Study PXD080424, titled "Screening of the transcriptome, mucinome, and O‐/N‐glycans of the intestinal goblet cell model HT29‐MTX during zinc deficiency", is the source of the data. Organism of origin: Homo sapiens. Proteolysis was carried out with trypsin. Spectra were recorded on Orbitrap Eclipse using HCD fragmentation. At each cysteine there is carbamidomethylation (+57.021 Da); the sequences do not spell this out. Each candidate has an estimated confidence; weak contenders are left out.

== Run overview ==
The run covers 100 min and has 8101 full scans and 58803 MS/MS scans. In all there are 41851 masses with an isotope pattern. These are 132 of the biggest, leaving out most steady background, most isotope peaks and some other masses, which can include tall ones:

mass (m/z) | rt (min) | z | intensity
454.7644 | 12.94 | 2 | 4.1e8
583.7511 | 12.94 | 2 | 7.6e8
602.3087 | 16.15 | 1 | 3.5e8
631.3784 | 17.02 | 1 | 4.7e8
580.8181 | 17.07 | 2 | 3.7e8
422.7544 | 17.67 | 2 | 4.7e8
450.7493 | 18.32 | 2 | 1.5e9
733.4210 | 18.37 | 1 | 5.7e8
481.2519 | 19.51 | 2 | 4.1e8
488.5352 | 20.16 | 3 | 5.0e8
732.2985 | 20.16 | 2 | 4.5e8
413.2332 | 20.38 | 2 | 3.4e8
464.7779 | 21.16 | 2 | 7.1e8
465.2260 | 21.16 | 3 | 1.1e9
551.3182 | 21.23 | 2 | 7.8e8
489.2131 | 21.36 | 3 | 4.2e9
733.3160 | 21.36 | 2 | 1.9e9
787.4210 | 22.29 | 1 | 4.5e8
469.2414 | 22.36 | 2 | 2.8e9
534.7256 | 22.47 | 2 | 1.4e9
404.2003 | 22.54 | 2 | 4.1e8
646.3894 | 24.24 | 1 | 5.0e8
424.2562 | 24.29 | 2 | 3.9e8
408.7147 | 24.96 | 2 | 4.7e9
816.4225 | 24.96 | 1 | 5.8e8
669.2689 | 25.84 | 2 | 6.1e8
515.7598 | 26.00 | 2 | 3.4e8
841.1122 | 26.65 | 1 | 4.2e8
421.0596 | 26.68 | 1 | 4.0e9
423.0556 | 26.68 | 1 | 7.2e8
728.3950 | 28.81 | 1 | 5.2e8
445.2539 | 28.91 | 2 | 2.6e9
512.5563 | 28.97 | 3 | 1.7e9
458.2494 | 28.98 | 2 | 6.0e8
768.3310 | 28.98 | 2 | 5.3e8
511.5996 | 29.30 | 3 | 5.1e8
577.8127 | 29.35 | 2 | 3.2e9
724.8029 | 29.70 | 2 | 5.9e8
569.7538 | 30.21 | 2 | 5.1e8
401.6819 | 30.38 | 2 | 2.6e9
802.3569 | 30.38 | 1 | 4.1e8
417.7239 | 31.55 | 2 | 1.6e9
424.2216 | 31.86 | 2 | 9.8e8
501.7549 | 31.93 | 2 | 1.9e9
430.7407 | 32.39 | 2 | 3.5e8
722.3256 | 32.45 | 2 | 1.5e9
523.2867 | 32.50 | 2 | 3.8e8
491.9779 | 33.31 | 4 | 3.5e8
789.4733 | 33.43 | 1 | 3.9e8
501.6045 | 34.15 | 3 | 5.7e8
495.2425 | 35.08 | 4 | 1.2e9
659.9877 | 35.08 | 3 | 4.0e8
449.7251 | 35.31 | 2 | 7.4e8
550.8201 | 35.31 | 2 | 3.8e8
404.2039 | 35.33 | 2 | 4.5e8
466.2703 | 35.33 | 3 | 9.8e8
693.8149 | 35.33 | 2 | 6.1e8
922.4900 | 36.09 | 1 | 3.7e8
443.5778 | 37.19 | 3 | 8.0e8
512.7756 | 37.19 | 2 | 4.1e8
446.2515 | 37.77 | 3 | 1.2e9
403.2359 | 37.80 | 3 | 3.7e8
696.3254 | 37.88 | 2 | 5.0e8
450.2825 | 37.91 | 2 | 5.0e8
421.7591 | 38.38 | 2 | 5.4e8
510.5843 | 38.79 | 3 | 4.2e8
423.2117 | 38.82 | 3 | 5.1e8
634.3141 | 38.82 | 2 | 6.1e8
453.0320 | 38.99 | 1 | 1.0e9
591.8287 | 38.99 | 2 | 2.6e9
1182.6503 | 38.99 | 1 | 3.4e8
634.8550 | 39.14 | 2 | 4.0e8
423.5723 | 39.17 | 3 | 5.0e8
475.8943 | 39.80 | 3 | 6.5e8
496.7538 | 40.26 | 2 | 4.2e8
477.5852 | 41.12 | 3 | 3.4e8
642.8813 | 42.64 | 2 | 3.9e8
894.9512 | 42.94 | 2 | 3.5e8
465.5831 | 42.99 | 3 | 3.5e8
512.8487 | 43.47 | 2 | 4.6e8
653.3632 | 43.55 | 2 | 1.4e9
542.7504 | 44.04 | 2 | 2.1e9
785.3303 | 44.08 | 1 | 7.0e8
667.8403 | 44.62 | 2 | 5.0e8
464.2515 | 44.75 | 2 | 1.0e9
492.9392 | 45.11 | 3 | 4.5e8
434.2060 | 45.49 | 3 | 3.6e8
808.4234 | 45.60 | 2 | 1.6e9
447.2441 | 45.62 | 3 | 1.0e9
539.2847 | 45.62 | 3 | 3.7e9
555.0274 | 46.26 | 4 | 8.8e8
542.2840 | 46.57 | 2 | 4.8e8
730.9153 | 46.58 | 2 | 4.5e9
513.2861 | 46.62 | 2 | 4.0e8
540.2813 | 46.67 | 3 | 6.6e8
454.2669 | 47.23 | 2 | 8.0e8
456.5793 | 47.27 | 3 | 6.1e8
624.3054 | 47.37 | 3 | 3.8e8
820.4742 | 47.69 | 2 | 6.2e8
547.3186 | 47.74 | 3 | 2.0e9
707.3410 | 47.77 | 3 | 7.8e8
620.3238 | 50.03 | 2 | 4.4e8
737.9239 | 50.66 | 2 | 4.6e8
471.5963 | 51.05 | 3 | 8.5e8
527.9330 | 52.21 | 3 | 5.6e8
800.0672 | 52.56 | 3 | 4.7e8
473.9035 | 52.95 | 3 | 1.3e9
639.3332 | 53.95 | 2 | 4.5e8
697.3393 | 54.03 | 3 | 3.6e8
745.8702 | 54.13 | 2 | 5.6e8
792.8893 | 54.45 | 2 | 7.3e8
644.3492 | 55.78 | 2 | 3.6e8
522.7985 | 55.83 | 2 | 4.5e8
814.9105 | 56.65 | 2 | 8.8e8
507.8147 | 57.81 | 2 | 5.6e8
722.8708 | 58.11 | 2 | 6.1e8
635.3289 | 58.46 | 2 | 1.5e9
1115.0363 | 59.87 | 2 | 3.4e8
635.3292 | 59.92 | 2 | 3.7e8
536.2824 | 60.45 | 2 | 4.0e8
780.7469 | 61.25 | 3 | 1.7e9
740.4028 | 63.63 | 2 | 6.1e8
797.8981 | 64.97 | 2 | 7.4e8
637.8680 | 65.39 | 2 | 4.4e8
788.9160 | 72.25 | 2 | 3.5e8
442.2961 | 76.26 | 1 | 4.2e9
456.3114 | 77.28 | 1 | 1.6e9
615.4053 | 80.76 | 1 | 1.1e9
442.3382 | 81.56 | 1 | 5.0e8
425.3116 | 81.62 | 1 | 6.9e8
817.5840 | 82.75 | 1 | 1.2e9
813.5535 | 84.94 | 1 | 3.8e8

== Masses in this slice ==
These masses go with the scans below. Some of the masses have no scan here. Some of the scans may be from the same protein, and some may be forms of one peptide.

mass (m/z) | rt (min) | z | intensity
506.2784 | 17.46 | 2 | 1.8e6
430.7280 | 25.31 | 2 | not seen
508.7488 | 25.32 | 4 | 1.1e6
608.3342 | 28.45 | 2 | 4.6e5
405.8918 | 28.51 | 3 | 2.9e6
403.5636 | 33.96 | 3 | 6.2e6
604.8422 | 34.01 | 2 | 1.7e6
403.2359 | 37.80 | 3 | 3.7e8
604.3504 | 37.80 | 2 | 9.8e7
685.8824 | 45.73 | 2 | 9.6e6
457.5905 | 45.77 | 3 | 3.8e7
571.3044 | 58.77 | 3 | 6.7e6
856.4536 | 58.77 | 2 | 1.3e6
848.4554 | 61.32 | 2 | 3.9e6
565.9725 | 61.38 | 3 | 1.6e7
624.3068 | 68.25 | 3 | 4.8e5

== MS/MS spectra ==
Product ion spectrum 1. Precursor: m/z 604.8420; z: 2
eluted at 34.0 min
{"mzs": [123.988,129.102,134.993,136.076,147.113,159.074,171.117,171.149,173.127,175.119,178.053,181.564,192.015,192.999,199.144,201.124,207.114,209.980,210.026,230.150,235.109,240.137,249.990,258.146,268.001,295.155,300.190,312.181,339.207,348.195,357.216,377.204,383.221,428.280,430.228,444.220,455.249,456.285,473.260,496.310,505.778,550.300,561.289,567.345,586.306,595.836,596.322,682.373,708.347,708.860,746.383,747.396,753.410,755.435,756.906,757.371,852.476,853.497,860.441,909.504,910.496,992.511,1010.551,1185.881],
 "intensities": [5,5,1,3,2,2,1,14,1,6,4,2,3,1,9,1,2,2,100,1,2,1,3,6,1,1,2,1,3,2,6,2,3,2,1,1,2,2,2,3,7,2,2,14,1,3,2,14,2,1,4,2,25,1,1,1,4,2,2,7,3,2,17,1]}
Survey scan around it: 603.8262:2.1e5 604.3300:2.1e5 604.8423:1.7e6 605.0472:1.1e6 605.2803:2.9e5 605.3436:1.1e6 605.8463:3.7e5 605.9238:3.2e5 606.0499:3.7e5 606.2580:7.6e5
What each peak is: 171.117 = internal-VA, 171.149 = a2, 175.119 = y1, 199.144 = b2, 201.124 = internal-VT, 240.137 = internal-VTG-H2O, 258.146 = internal-VTG, 295.155 = y2-NH3, 300.190 = b3, 312.181 = y2, 339.207 = b4-H2O, 357.216 = b4, 377.204 = y7^2+, 383.221 = y3, 455.249 = y9^2+, 456.285 = b5, 496.310 = y4, 505.778 = y10^2+, 550.300 = y5-NH3, 567.345 = y5, 595.836 = precursor-H2O^2+, 596.322 = precursor-NH3^2+, 682.373 = y6, 753.410 = y7, 852.476 = y8, 909.504 = y9, 992.511 = y10-H2O, 1010.551 = y10
Top candidate: VVTGVAN[Deamidated]ALAHR - confident
Source protein: Hemoglobin fetal subunit beta (P02081, Bos taurus) (or a close relative), a common contaminant

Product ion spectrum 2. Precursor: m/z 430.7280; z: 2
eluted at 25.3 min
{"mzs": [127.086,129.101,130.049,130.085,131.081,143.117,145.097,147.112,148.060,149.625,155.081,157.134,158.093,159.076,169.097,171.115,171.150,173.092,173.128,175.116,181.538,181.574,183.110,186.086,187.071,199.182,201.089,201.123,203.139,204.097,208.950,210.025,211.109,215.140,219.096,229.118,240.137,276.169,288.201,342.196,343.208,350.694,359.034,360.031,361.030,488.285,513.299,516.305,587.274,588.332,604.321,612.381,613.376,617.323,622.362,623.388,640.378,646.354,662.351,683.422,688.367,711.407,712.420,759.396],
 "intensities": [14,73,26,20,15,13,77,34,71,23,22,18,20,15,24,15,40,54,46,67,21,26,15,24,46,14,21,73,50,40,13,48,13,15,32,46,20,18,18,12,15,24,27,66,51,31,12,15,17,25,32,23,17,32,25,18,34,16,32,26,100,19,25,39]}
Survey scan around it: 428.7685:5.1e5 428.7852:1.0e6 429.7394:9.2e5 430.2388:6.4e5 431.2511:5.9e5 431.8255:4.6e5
What each peak is: 145.097 = a2, 155.081 = b2-H2O, 158.093 = y1-NH3, 173.092 = b2, 175.116 = y1, 288.201 = y2, 488.285 = y4, 617.323 = y5, 688.367 = y6, 759.396 = y7
Top candidate: TAAEEALR - probable
Source protein: Laminin subunit gamma-1 (LAMC1, P11047)

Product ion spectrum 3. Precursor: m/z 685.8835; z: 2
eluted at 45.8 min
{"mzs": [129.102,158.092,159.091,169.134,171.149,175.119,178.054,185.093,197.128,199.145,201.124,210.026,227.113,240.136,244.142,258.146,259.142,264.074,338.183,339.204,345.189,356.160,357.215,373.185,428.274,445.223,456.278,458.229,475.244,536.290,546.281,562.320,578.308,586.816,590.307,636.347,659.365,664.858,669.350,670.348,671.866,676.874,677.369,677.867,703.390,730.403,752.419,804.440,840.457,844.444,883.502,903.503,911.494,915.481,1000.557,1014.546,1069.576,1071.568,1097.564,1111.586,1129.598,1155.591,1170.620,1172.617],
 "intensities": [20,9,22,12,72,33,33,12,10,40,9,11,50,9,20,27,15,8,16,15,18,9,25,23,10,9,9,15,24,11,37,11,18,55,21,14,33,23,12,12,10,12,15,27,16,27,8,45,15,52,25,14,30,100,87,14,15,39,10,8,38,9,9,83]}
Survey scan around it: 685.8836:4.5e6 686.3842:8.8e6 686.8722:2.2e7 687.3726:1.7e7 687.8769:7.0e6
Relative to scan 1, the neutral mass is about 162.08 Da heavier. Recurring here: that scan's b2, b4 and b5. Shifted by that mass, divided by the ion's charge: that scan's y6 to 844.444 (y7 here), y7 to 915.481 (y8 here), y8 to 1014.546 (y9 here), y9 to 1071.568 (y10 here), y9^2+ to 536.290 (y10^2+ here).
What each peak is: 171.149 = a2, 199.145 = b2, 201.124 = internal-VT, 240.136 = internal-VTG-H2O, 258.146 = internal-VTG, 338.183 = y2, 339.204 = b4-H2O, 357.215 = b4, 456.278 = b5, 475.244 = y3, 536.290 = y10^2+, 546.281 = y4, 578.308 = y11-NH3^2+, 586.816 = y11^2+, 636.347 = y12^2+, 659.365 = y5, 676.874 = precursor-H2O^2+, 677.369 = precursor-NH3^2+, 730.403 = y6, 844.444 = y7, 915.481 = y8, 1014.546 = y9, 1071.568 = y10, 1155.591 = y11-NH3, 1172.617 = y11
Top candidate: VVTGVANALAHRY - confident
Source protein: Hemoglobin fetal subunit beta (P02081, Bos taurus) (or a close relative), a common contaminant

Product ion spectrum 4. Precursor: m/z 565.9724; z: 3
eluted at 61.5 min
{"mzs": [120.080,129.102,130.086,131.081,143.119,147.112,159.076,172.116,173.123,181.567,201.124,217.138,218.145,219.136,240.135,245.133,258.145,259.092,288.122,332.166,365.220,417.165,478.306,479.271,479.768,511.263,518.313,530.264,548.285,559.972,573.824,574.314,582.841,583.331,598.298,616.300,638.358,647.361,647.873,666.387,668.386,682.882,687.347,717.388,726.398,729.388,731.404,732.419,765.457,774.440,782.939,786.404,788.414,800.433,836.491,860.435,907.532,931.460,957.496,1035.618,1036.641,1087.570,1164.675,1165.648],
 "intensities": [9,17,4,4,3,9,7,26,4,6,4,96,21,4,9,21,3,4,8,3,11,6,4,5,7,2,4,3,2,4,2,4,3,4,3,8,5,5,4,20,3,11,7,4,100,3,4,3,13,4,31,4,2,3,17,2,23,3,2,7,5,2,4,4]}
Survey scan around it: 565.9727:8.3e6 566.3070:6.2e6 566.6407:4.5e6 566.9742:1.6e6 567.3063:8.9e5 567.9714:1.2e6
What each peak is: 120.080 = imm(F), 129.102 = y1-H2O, 130.086 = y1-NH3, 131.081 = internal-SA-CO, 147.112 = y1, 159.076 = internal-SA, 201.124 = y2-NH3, 217.138 = a2, 240.135 = internal-EK-H2O, 245.133 = b2, 258.145 = internal-EK, 259.092 = internal-EE, 288.122 = internal-SAE, 332.166 = b3, 365.220 = y3, 417.165 = internal-SAEE, 478.306 = y4, 518.313 = y10^2+, 559.972 = precursor-H2O^3+, 573.824 = y11-H2O^2+, 582.841 = y11^2+, 638.358 = y12-H2O^2+, 647.361 = y12^2+, 666.387 = y6, 682.882 = y13^2+, 717.388 = y14-H2O^2+, 726.398 = y14^2+, 765.457 = y7, 774.440 = y15-NH3^2+, 782.939 = y15^2+, 836.491 = y8, 860.435 = b8, 907.532 = y9, 931.460 = b9, 1035.618 = y10, 1164.675 = y11
Top candidate: MLSAEEKAAVTSLFAK - confident
Source protein: Hemoglobin fetal subunit beta (P02081, Bos taurus) (or a close relative), a common contaminant

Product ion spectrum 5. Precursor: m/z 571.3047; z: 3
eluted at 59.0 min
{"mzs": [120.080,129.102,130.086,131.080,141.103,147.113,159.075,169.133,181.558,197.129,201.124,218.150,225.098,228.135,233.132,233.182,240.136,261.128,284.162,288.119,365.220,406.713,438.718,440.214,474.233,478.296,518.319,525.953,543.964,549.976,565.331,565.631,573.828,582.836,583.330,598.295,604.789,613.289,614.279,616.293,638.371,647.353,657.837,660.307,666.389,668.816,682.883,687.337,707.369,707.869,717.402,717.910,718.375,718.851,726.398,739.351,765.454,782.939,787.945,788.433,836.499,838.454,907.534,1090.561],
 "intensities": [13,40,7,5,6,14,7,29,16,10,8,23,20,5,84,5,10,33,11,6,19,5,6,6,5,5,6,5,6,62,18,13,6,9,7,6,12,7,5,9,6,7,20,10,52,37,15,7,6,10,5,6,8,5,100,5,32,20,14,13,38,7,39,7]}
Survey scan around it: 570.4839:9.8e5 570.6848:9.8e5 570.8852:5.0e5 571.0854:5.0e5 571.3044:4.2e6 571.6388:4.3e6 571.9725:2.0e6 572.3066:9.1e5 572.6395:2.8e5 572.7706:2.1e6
Against scan 4, the neutral mass is about 16.00 Da heavier. Recurring here: scan 4's y8, y9, y10^2+, y11^2+, y12^2+, y13^2+, y14^2+ and y15^2+. Shifted by that mass: that scan's b2 to 261.128.
What each peak is: 120.080 = imm(F), 129.102 = y1-H2O, 130.086 = y1-NH3, 147.113 = y1, 197.129 = b2-CH4SO, 201.124 = y2-NH3, 218.150 = y2, 233.132 = a2, 261.128 = b2, 284.162 = b3-CH4SO, 288.119 = internal-SAE, 365.220 = y3, 438.718 = b8^2+, 474.233 = b9^2+, 478.296 = y4, 518.319 = y10^2+, 549.976 = precursor-CH4SO^3+, 565.331 = y5, 565.631 = precursor-NH3^3+, 573.828 = y11-H2O^2+, 582.836 = y11^2+, 613.289 = b6-CH4SO, 647.353 = y12^2+, 666.389 = y6, 682.883 = y13^2+, 717.402 = y14-H2O^2+, 726.398 = y14^2+, 765.454 = y7, 782.939 = y15^2+, 836.499 = y8, 907.534 = y9
Top candidate: M[Oxidation]LSAEEKAAVTSLFAK - confident
Source protein: Hemoglobin fetal subunit beta (P02081, Bos taurus) (or a close relative), a common contaminant

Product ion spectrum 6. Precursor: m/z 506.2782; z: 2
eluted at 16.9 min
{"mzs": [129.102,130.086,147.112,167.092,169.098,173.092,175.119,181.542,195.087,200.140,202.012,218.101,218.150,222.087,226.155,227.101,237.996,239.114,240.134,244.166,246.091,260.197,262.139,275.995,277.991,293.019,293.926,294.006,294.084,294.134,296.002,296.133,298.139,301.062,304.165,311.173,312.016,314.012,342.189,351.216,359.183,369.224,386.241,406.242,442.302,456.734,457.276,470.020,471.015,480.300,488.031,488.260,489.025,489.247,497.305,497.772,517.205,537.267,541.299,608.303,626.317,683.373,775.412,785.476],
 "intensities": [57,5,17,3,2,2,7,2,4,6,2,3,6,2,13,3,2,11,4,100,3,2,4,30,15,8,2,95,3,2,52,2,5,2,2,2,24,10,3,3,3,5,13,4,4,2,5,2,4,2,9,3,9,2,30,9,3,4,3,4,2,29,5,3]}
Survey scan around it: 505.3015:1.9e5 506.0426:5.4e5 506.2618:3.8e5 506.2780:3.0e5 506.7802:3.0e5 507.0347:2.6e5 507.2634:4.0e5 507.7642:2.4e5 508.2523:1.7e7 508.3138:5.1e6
What each peak is: 129.102 = y1-H2O, 130.086 = y1-NH3, 147.112 = y1, 173.092 = a2, 200.140 = y2-H2O, 218.150 = y2, 311.173 = b3-H2O, 342.189 = y7^2+, 386.241 = y4, 406.242 = y8^2+, 457.276 = y5, 497.772 = precursor-NH3^2+, 537.267 = b5-H2O, 608.303 = b6-H2O, 626.317 = b6, 683.373 = y7
Top candidate: EAKPEAPAAK - confident
Source protein: Breast carcinoma-amplified sequence 1 (BCAS1, O75363)

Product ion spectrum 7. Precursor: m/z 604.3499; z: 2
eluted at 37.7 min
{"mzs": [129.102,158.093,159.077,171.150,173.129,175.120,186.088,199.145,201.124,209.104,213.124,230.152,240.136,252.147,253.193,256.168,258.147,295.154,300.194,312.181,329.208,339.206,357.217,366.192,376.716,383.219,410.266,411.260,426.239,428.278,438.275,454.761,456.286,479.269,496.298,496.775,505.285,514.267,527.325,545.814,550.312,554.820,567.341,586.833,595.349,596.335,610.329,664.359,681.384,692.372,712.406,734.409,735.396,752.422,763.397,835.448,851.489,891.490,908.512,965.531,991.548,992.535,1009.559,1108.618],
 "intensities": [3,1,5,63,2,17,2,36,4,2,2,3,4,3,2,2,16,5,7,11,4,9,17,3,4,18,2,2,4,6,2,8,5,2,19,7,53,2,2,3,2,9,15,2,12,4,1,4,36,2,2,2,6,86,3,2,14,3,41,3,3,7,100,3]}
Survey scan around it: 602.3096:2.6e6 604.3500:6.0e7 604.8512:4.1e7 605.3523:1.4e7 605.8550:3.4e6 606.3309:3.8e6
Against scan 1, the neutral mass is about 0.98 Da lighter. Recurring here: that scan's b3, b4, b5, y1, y2, y3, y4 and y5. Shifted by that mass, divided by the ion's charge: scan 1's y6 to 681.384, y7 to 752.422, y7^2+ to 376.716, y8 to 851.489, y9 to 908.512.
What each peak is: 158.093 = y1-NH3, 159.077 = internal-TG, 171.150 = a2, 173.129 = internal-VT-CO, 175.120 = y1, 186.088 = internal-AN, 199.145 = b2, 201.124 = internal-VT, 209.104 = internal-AH, 240.136 = internal-VTG-H2O, 256.168 = internal-ALA, 258.147 = internal-VTG, 295.154 = y2-NH3, 300.194 = b3, 312.181 = y2, 339.206 = b4-H2O, 357.217 = b4, 366.192 = y3-NH3, 376.716 = y7^2+, 383.219 = y3, 438.275 = b5-H2O, 454.761 = y9^2+, 456.286 = b5, 479.269 = y4-NH3, 496.298 = y4, 496.775 = y10-NH3^2+, 505.285 = y10^2+, 527.325 = b6, 545.814 = y11-H2O^2+, 550.312 = y5-NH3, 554.820 = y11^2+, 567.341 = y5, 595.349 = precursor-H2O^2+, 664.359 = y6-NH3, 681.384 = y6, 712.406 = b8, 735.396 = y7-NH3, 752.422 = y7, 851.489 = y8, 891.490 = y9-NH3, 908.512 = y9, 991.548 = y10-H2O, 992.535 = y10-NH3, 1009.559 = y10, 1108.618 = y11
Top candidate: VVTGVANALAHR - confident
Source protein: Hemoglobin fetal subunit beta (P02081, Bos taurus) (or a close relative), a common contaminant

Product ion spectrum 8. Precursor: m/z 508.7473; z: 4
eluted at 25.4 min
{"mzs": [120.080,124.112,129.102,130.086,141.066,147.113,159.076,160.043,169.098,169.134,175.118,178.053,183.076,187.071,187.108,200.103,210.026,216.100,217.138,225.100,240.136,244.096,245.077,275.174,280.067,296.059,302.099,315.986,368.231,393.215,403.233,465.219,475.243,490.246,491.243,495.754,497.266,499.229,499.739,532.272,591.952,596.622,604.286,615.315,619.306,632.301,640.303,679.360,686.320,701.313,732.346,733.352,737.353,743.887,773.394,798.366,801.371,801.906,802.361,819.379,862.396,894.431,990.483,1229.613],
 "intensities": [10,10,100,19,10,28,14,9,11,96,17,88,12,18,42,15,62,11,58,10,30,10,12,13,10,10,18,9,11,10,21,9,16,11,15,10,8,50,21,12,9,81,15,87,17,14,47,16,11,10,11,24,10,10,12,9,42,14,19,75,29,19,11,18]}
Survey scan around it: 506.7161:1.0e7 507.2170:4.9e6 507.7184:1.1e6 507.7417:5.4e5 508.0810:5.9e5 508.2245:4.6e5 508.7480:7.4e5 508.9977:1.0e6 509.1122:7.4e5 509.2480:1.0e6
What each peak is: 129.102 = y1-H2O, 130.086 = y1-NH3, 147.113 = y1, 200.103 = internal-AGA, 217.138 = a2, 240.136 = internal-PAA, 275.174 = y3, 302.099 = internal-GED, 368.231 = internal-KPAA, 403.233 = y5, 495.754 = y10^2+, 532.272 = y6, 596.622 = y18^3+, 615.315 = y13^2+, 619.306 = y7, 640.303 = y19^3+, 679.360 = y14^2+, 733.352 = y8, 743.887 = y15^2+, 862.396 = y9, 894.431 = y18^2+, 990.483 = y10, 1229.613 = y13
Top candidate: LMGEDEKPAAKENSEGAGAK - confident
Source protein: Prefoldin subunit 2 (PFDN2, Q9UHV9)

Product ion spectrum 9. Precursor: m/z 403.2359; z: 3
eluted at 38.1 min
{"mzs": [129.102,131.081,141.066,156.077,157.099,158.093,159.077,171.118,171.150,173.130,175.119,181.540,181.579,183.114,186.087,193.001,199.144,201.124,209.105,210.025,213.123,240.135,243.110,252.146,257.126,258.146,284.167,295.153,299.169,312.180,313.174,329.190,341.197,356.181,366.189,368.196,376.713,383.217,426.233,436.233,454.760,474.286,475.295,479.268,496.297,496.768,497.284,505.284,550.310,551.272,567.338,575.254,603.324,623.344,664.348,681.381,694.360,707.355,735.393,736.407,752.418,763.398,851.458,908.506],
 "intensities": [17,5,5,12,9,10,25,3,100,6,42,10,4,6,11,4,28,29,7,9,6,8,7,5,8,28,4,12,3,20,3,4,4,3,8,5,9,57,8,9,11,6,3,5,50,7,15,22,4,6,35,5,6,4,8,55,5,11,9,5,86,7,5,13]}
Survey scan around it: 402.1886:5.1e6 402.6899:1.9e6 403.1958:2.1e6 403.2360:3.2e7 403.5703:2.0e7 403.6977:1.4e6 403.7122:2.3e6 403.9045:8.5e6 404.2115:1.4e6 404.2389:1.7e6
The same neutral mass as scan 7, in a different charge state and at about the same time. The peaks in common include that scan's y4, y5, y6, y7, y7^2+, y9, y9^2+ and y10^2+.
What each peak is: 129.102 = internal-GV-CO, 131.081 = internal-TG-CO, 141.066 = internal-TG-H2O, 157.099 = internal-GV, 158.093 = y1-NH3, 159.077 = internal-TG, 171.150 = a2, 173.130 = internal-VT-CO, 175.119 = y1, 183.114 = internal-VT-H2O, 186.087 = internal-AN, 199.144 = b2, 201.124 = internal-VT, 209.105 = internal-AH, 240.135 = internal-VTG-H2O, 257.126 = internal-ANA, 258.146 = internal-VTG, 295.153 = y2-NH3, 312.180 = y2, 341.197 = y6^2+, 366.189 = y3-NH3, 368.196 = y7-NH3^2+, 376.713 = y7^2+, 383.217 = y3, 454.760 = y9^2+, 479.268 = y4-NH3, 496.297 = y4, 496.768 = y10-NH3^2+, 505.284 = y10^2+, 550.310 = y5-NH3, 567.338 = y5, 623.344 = b7-H2O, 664.348 = y6-NH3, 681.381 = y6, 735.393 = y7-NH3, 752.418 = y7, 908.506 = y9
Top candidate: VVTGVANALAHR - confident
Source protein: Hemoglobin fetal subunit beta (P02081, Bos taurus) (or a close relative), a common contaminant

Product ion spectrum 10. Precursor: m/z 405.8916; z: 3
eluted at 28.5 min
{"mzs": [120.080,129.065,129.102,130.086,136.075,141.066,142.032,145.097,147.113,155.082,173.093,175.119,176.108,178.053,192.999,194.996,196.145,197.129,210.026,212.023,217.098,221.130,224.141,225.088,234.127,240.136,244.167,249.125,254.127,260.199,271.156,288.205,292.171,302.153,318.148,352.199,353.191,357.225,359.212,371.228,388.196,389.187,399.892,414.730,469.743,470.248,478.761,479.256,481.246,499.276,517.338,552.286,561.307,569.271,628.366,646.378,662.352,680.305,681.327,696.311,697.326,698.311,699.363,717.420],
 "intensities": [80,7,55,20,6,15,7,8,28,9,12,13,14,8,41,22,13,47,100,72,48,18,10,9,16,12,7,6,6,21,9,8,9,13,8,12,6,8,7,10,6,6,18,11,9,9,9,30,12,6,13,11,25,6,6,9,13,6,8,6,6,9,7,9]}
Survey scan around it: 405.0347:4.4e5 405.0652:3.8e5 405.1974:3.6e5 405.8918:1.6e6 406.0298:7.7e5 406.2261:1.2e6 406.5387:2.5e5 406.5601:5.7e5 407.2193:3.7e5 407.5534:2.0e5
What each peak is: 129.102 = y1-H2O, 130.086 = y1-NH3, 147.113 = y1, 224.141 = b2-H2O, 260.199 = y2, 352.199 = b3-H2O, 359.212 = y6^2+, 371.228 = y3-H2O, 399.892 = precursor-H2O^3+, 414.730 = y7-H2O^2+, 478.761 = y8-H2O^2+, 479.256 = y8-NH3^2+, 481.246 = b4-H2O, 517.338 = y4, 552.286 = b5-H2O, 628.366 = y5-H2O, 646.378 = y5, 681.327 = b6-H2O, 717.420 = y6
Top candidate: QLQEAEKELK - confident
Source protein: Laminin subunit gamma-1 (LAMC1, P11047)

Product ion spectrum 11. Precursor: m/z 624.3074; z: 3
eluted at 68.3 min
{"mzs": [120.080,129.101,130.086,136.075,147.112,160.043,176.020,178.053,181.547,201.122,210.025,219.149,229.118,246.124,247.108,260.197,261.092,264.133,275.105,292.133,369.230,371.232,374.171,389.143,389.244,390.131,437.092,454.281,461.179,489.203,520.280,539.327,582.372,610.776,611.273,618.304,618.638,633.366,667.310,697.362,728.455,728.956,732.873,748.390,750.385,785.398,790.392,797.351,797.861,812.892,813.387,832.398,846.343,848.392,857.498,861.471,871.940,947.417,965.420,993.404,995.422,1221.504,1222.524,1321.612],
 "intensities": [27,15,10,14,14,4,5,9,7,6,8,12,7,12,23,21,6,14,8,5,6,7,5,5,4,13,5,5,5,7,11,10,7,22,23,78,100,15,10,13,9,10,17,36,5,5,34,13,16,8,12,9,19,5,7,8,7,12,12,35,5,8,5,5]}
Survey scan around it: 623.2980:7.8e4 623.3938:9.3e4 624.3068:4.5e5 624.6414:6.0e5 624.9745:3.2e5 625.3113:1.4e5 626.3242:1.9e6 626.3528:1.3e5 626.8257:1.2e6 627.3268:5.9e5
What each peak is: 120.080 = imm(F), 129.101 = y1-H2O, 130.086 = y1-NH3, 136.075 = imm(Y), 147.112 = y1, 201.122 = internal-ID-CO, 229.118 = internal-ID, 260.197 = y2, 261.092 = internal-ME, 264.133 = a2, 275.105 = b2-NH3, 292.133 = b2, 371.232 = y3-H2O, 389.143 = b3-H2O, 389.244 = y3, 390.131 = b3-NH3, 489.203 = internal-DLME, 520.280 = y4, 610.776 = b11-H2O^2+, 611.273 = b11-NH3^2+, 618.304 = precursor-H2O^3+, 618.638 = precursor-NH3^3+, 633.366 = y5, 667.310 = b12-H2O^2+, 697.362 = y12^2+, 732.873 = y13^2+, 748.390 = y6, 790.392 = y14^2+, 797.351 = b14-H2O^2+, 797.861 = b14-NH3^2+, 846.343 = b8-NH3, 861.471 = y7, 871.940 = y15^2+, 993.404 = b9-NH3, 1221.504 = b11-NH3
Top candidate: QYDAGRDGFIDLMELK - confident
Source protein: EF-hand domain-containing protein D2 (EFHD2, Q96C19) (or a close relative)

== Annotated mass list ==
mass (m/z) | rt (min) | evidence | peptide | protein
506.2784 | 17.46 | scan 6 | EAKPEAPAAK | BCAS1
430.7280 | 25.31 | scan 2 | TAAEEALR | LAMC1
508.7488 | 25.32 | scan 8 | LMGEDEKPAAKENSEGAGAK | PFDN2
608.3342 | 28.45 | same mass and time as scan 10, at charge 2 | QLQEAEKELK | LAMC1
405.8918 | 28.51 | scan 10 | QLQEAEKELK | LAMC1
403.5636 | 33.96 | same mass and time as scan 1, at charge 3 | VVTGVAN[Deamidated]ALAHR | Hemoglobin fetal subunit beta (P02081) of Bos taurus (or a close relative), a contaminant
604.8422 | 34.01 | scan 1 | VVTGVAN[Deamidated]ALAHR | Hemoglobin fetal subunit beta (P02081) of Bos taurus (or a close relative), a contaminant
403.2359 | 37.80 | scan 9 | VVTGVANALAHR | Hemoglobin fetal subunit beta (P02081) of Bos taurus (or a close relative), a contaminant
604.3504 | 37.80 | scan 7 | VVTGVANALAHR | Hemoglobin fetal subunit beta (P02081) of Bos taurus (or a close relative), a contaminant
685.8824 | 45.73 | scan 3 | VVTGVANALAHRY | Hemoglobin fetal subunit beta (P02081) of Bos taurus (or a close relative), a contaminant
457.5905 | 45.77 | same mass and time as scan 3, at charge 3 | VVTGVANALAHRY | Hemoglobin fetal subunit beta (P02081) of Bos taurus (or a close relative), a contaminant
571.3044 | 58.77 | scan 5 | M[Oxidation]LSAEEKAAVTSLFAK | Hemoglobin fetal subunit beta (P02081) of Bos taurus (or a close relative), a contaminant
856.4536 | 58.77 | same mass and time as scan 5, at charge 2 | M[Oxidation]LSAEEKAAVTSLFAK | Hemoglobin fetal subunit beta (P02081) of Bos taurus (or a close relative), a contaminant
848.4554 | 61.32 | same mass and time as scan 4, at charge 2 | MLSAEEKAAVTSLFAK | Hemoglobin fetal subunit beta (P02081) of Bos taurus (or a close relative), a contaminant
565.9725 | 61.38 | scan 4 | MLSAEEKAAVTSLFAK | Hemoglobin fetal subunit beta (P02081) of Bos taurus (or a close relative), a contaminant
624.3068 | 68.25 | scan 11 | QYDAGRDGFIDLMELK | EFHD2 (or a close relative)

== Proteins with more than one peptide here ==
- Scans 1, 3, 4, 5, 7 and 9: 3 peptides of Hemoglobin fetal subunit beta (P02081, Bos taurus), a common contaminant. These scans cover residues 1-16 and 132-144 of its 145 residues.
- Scans 2 and 10: 2 peptides of Laminin subunit gamma-1 (LAMC1, P11047). These scans cover residues 1382-1389 and 1467-1476 of its 1609 residues.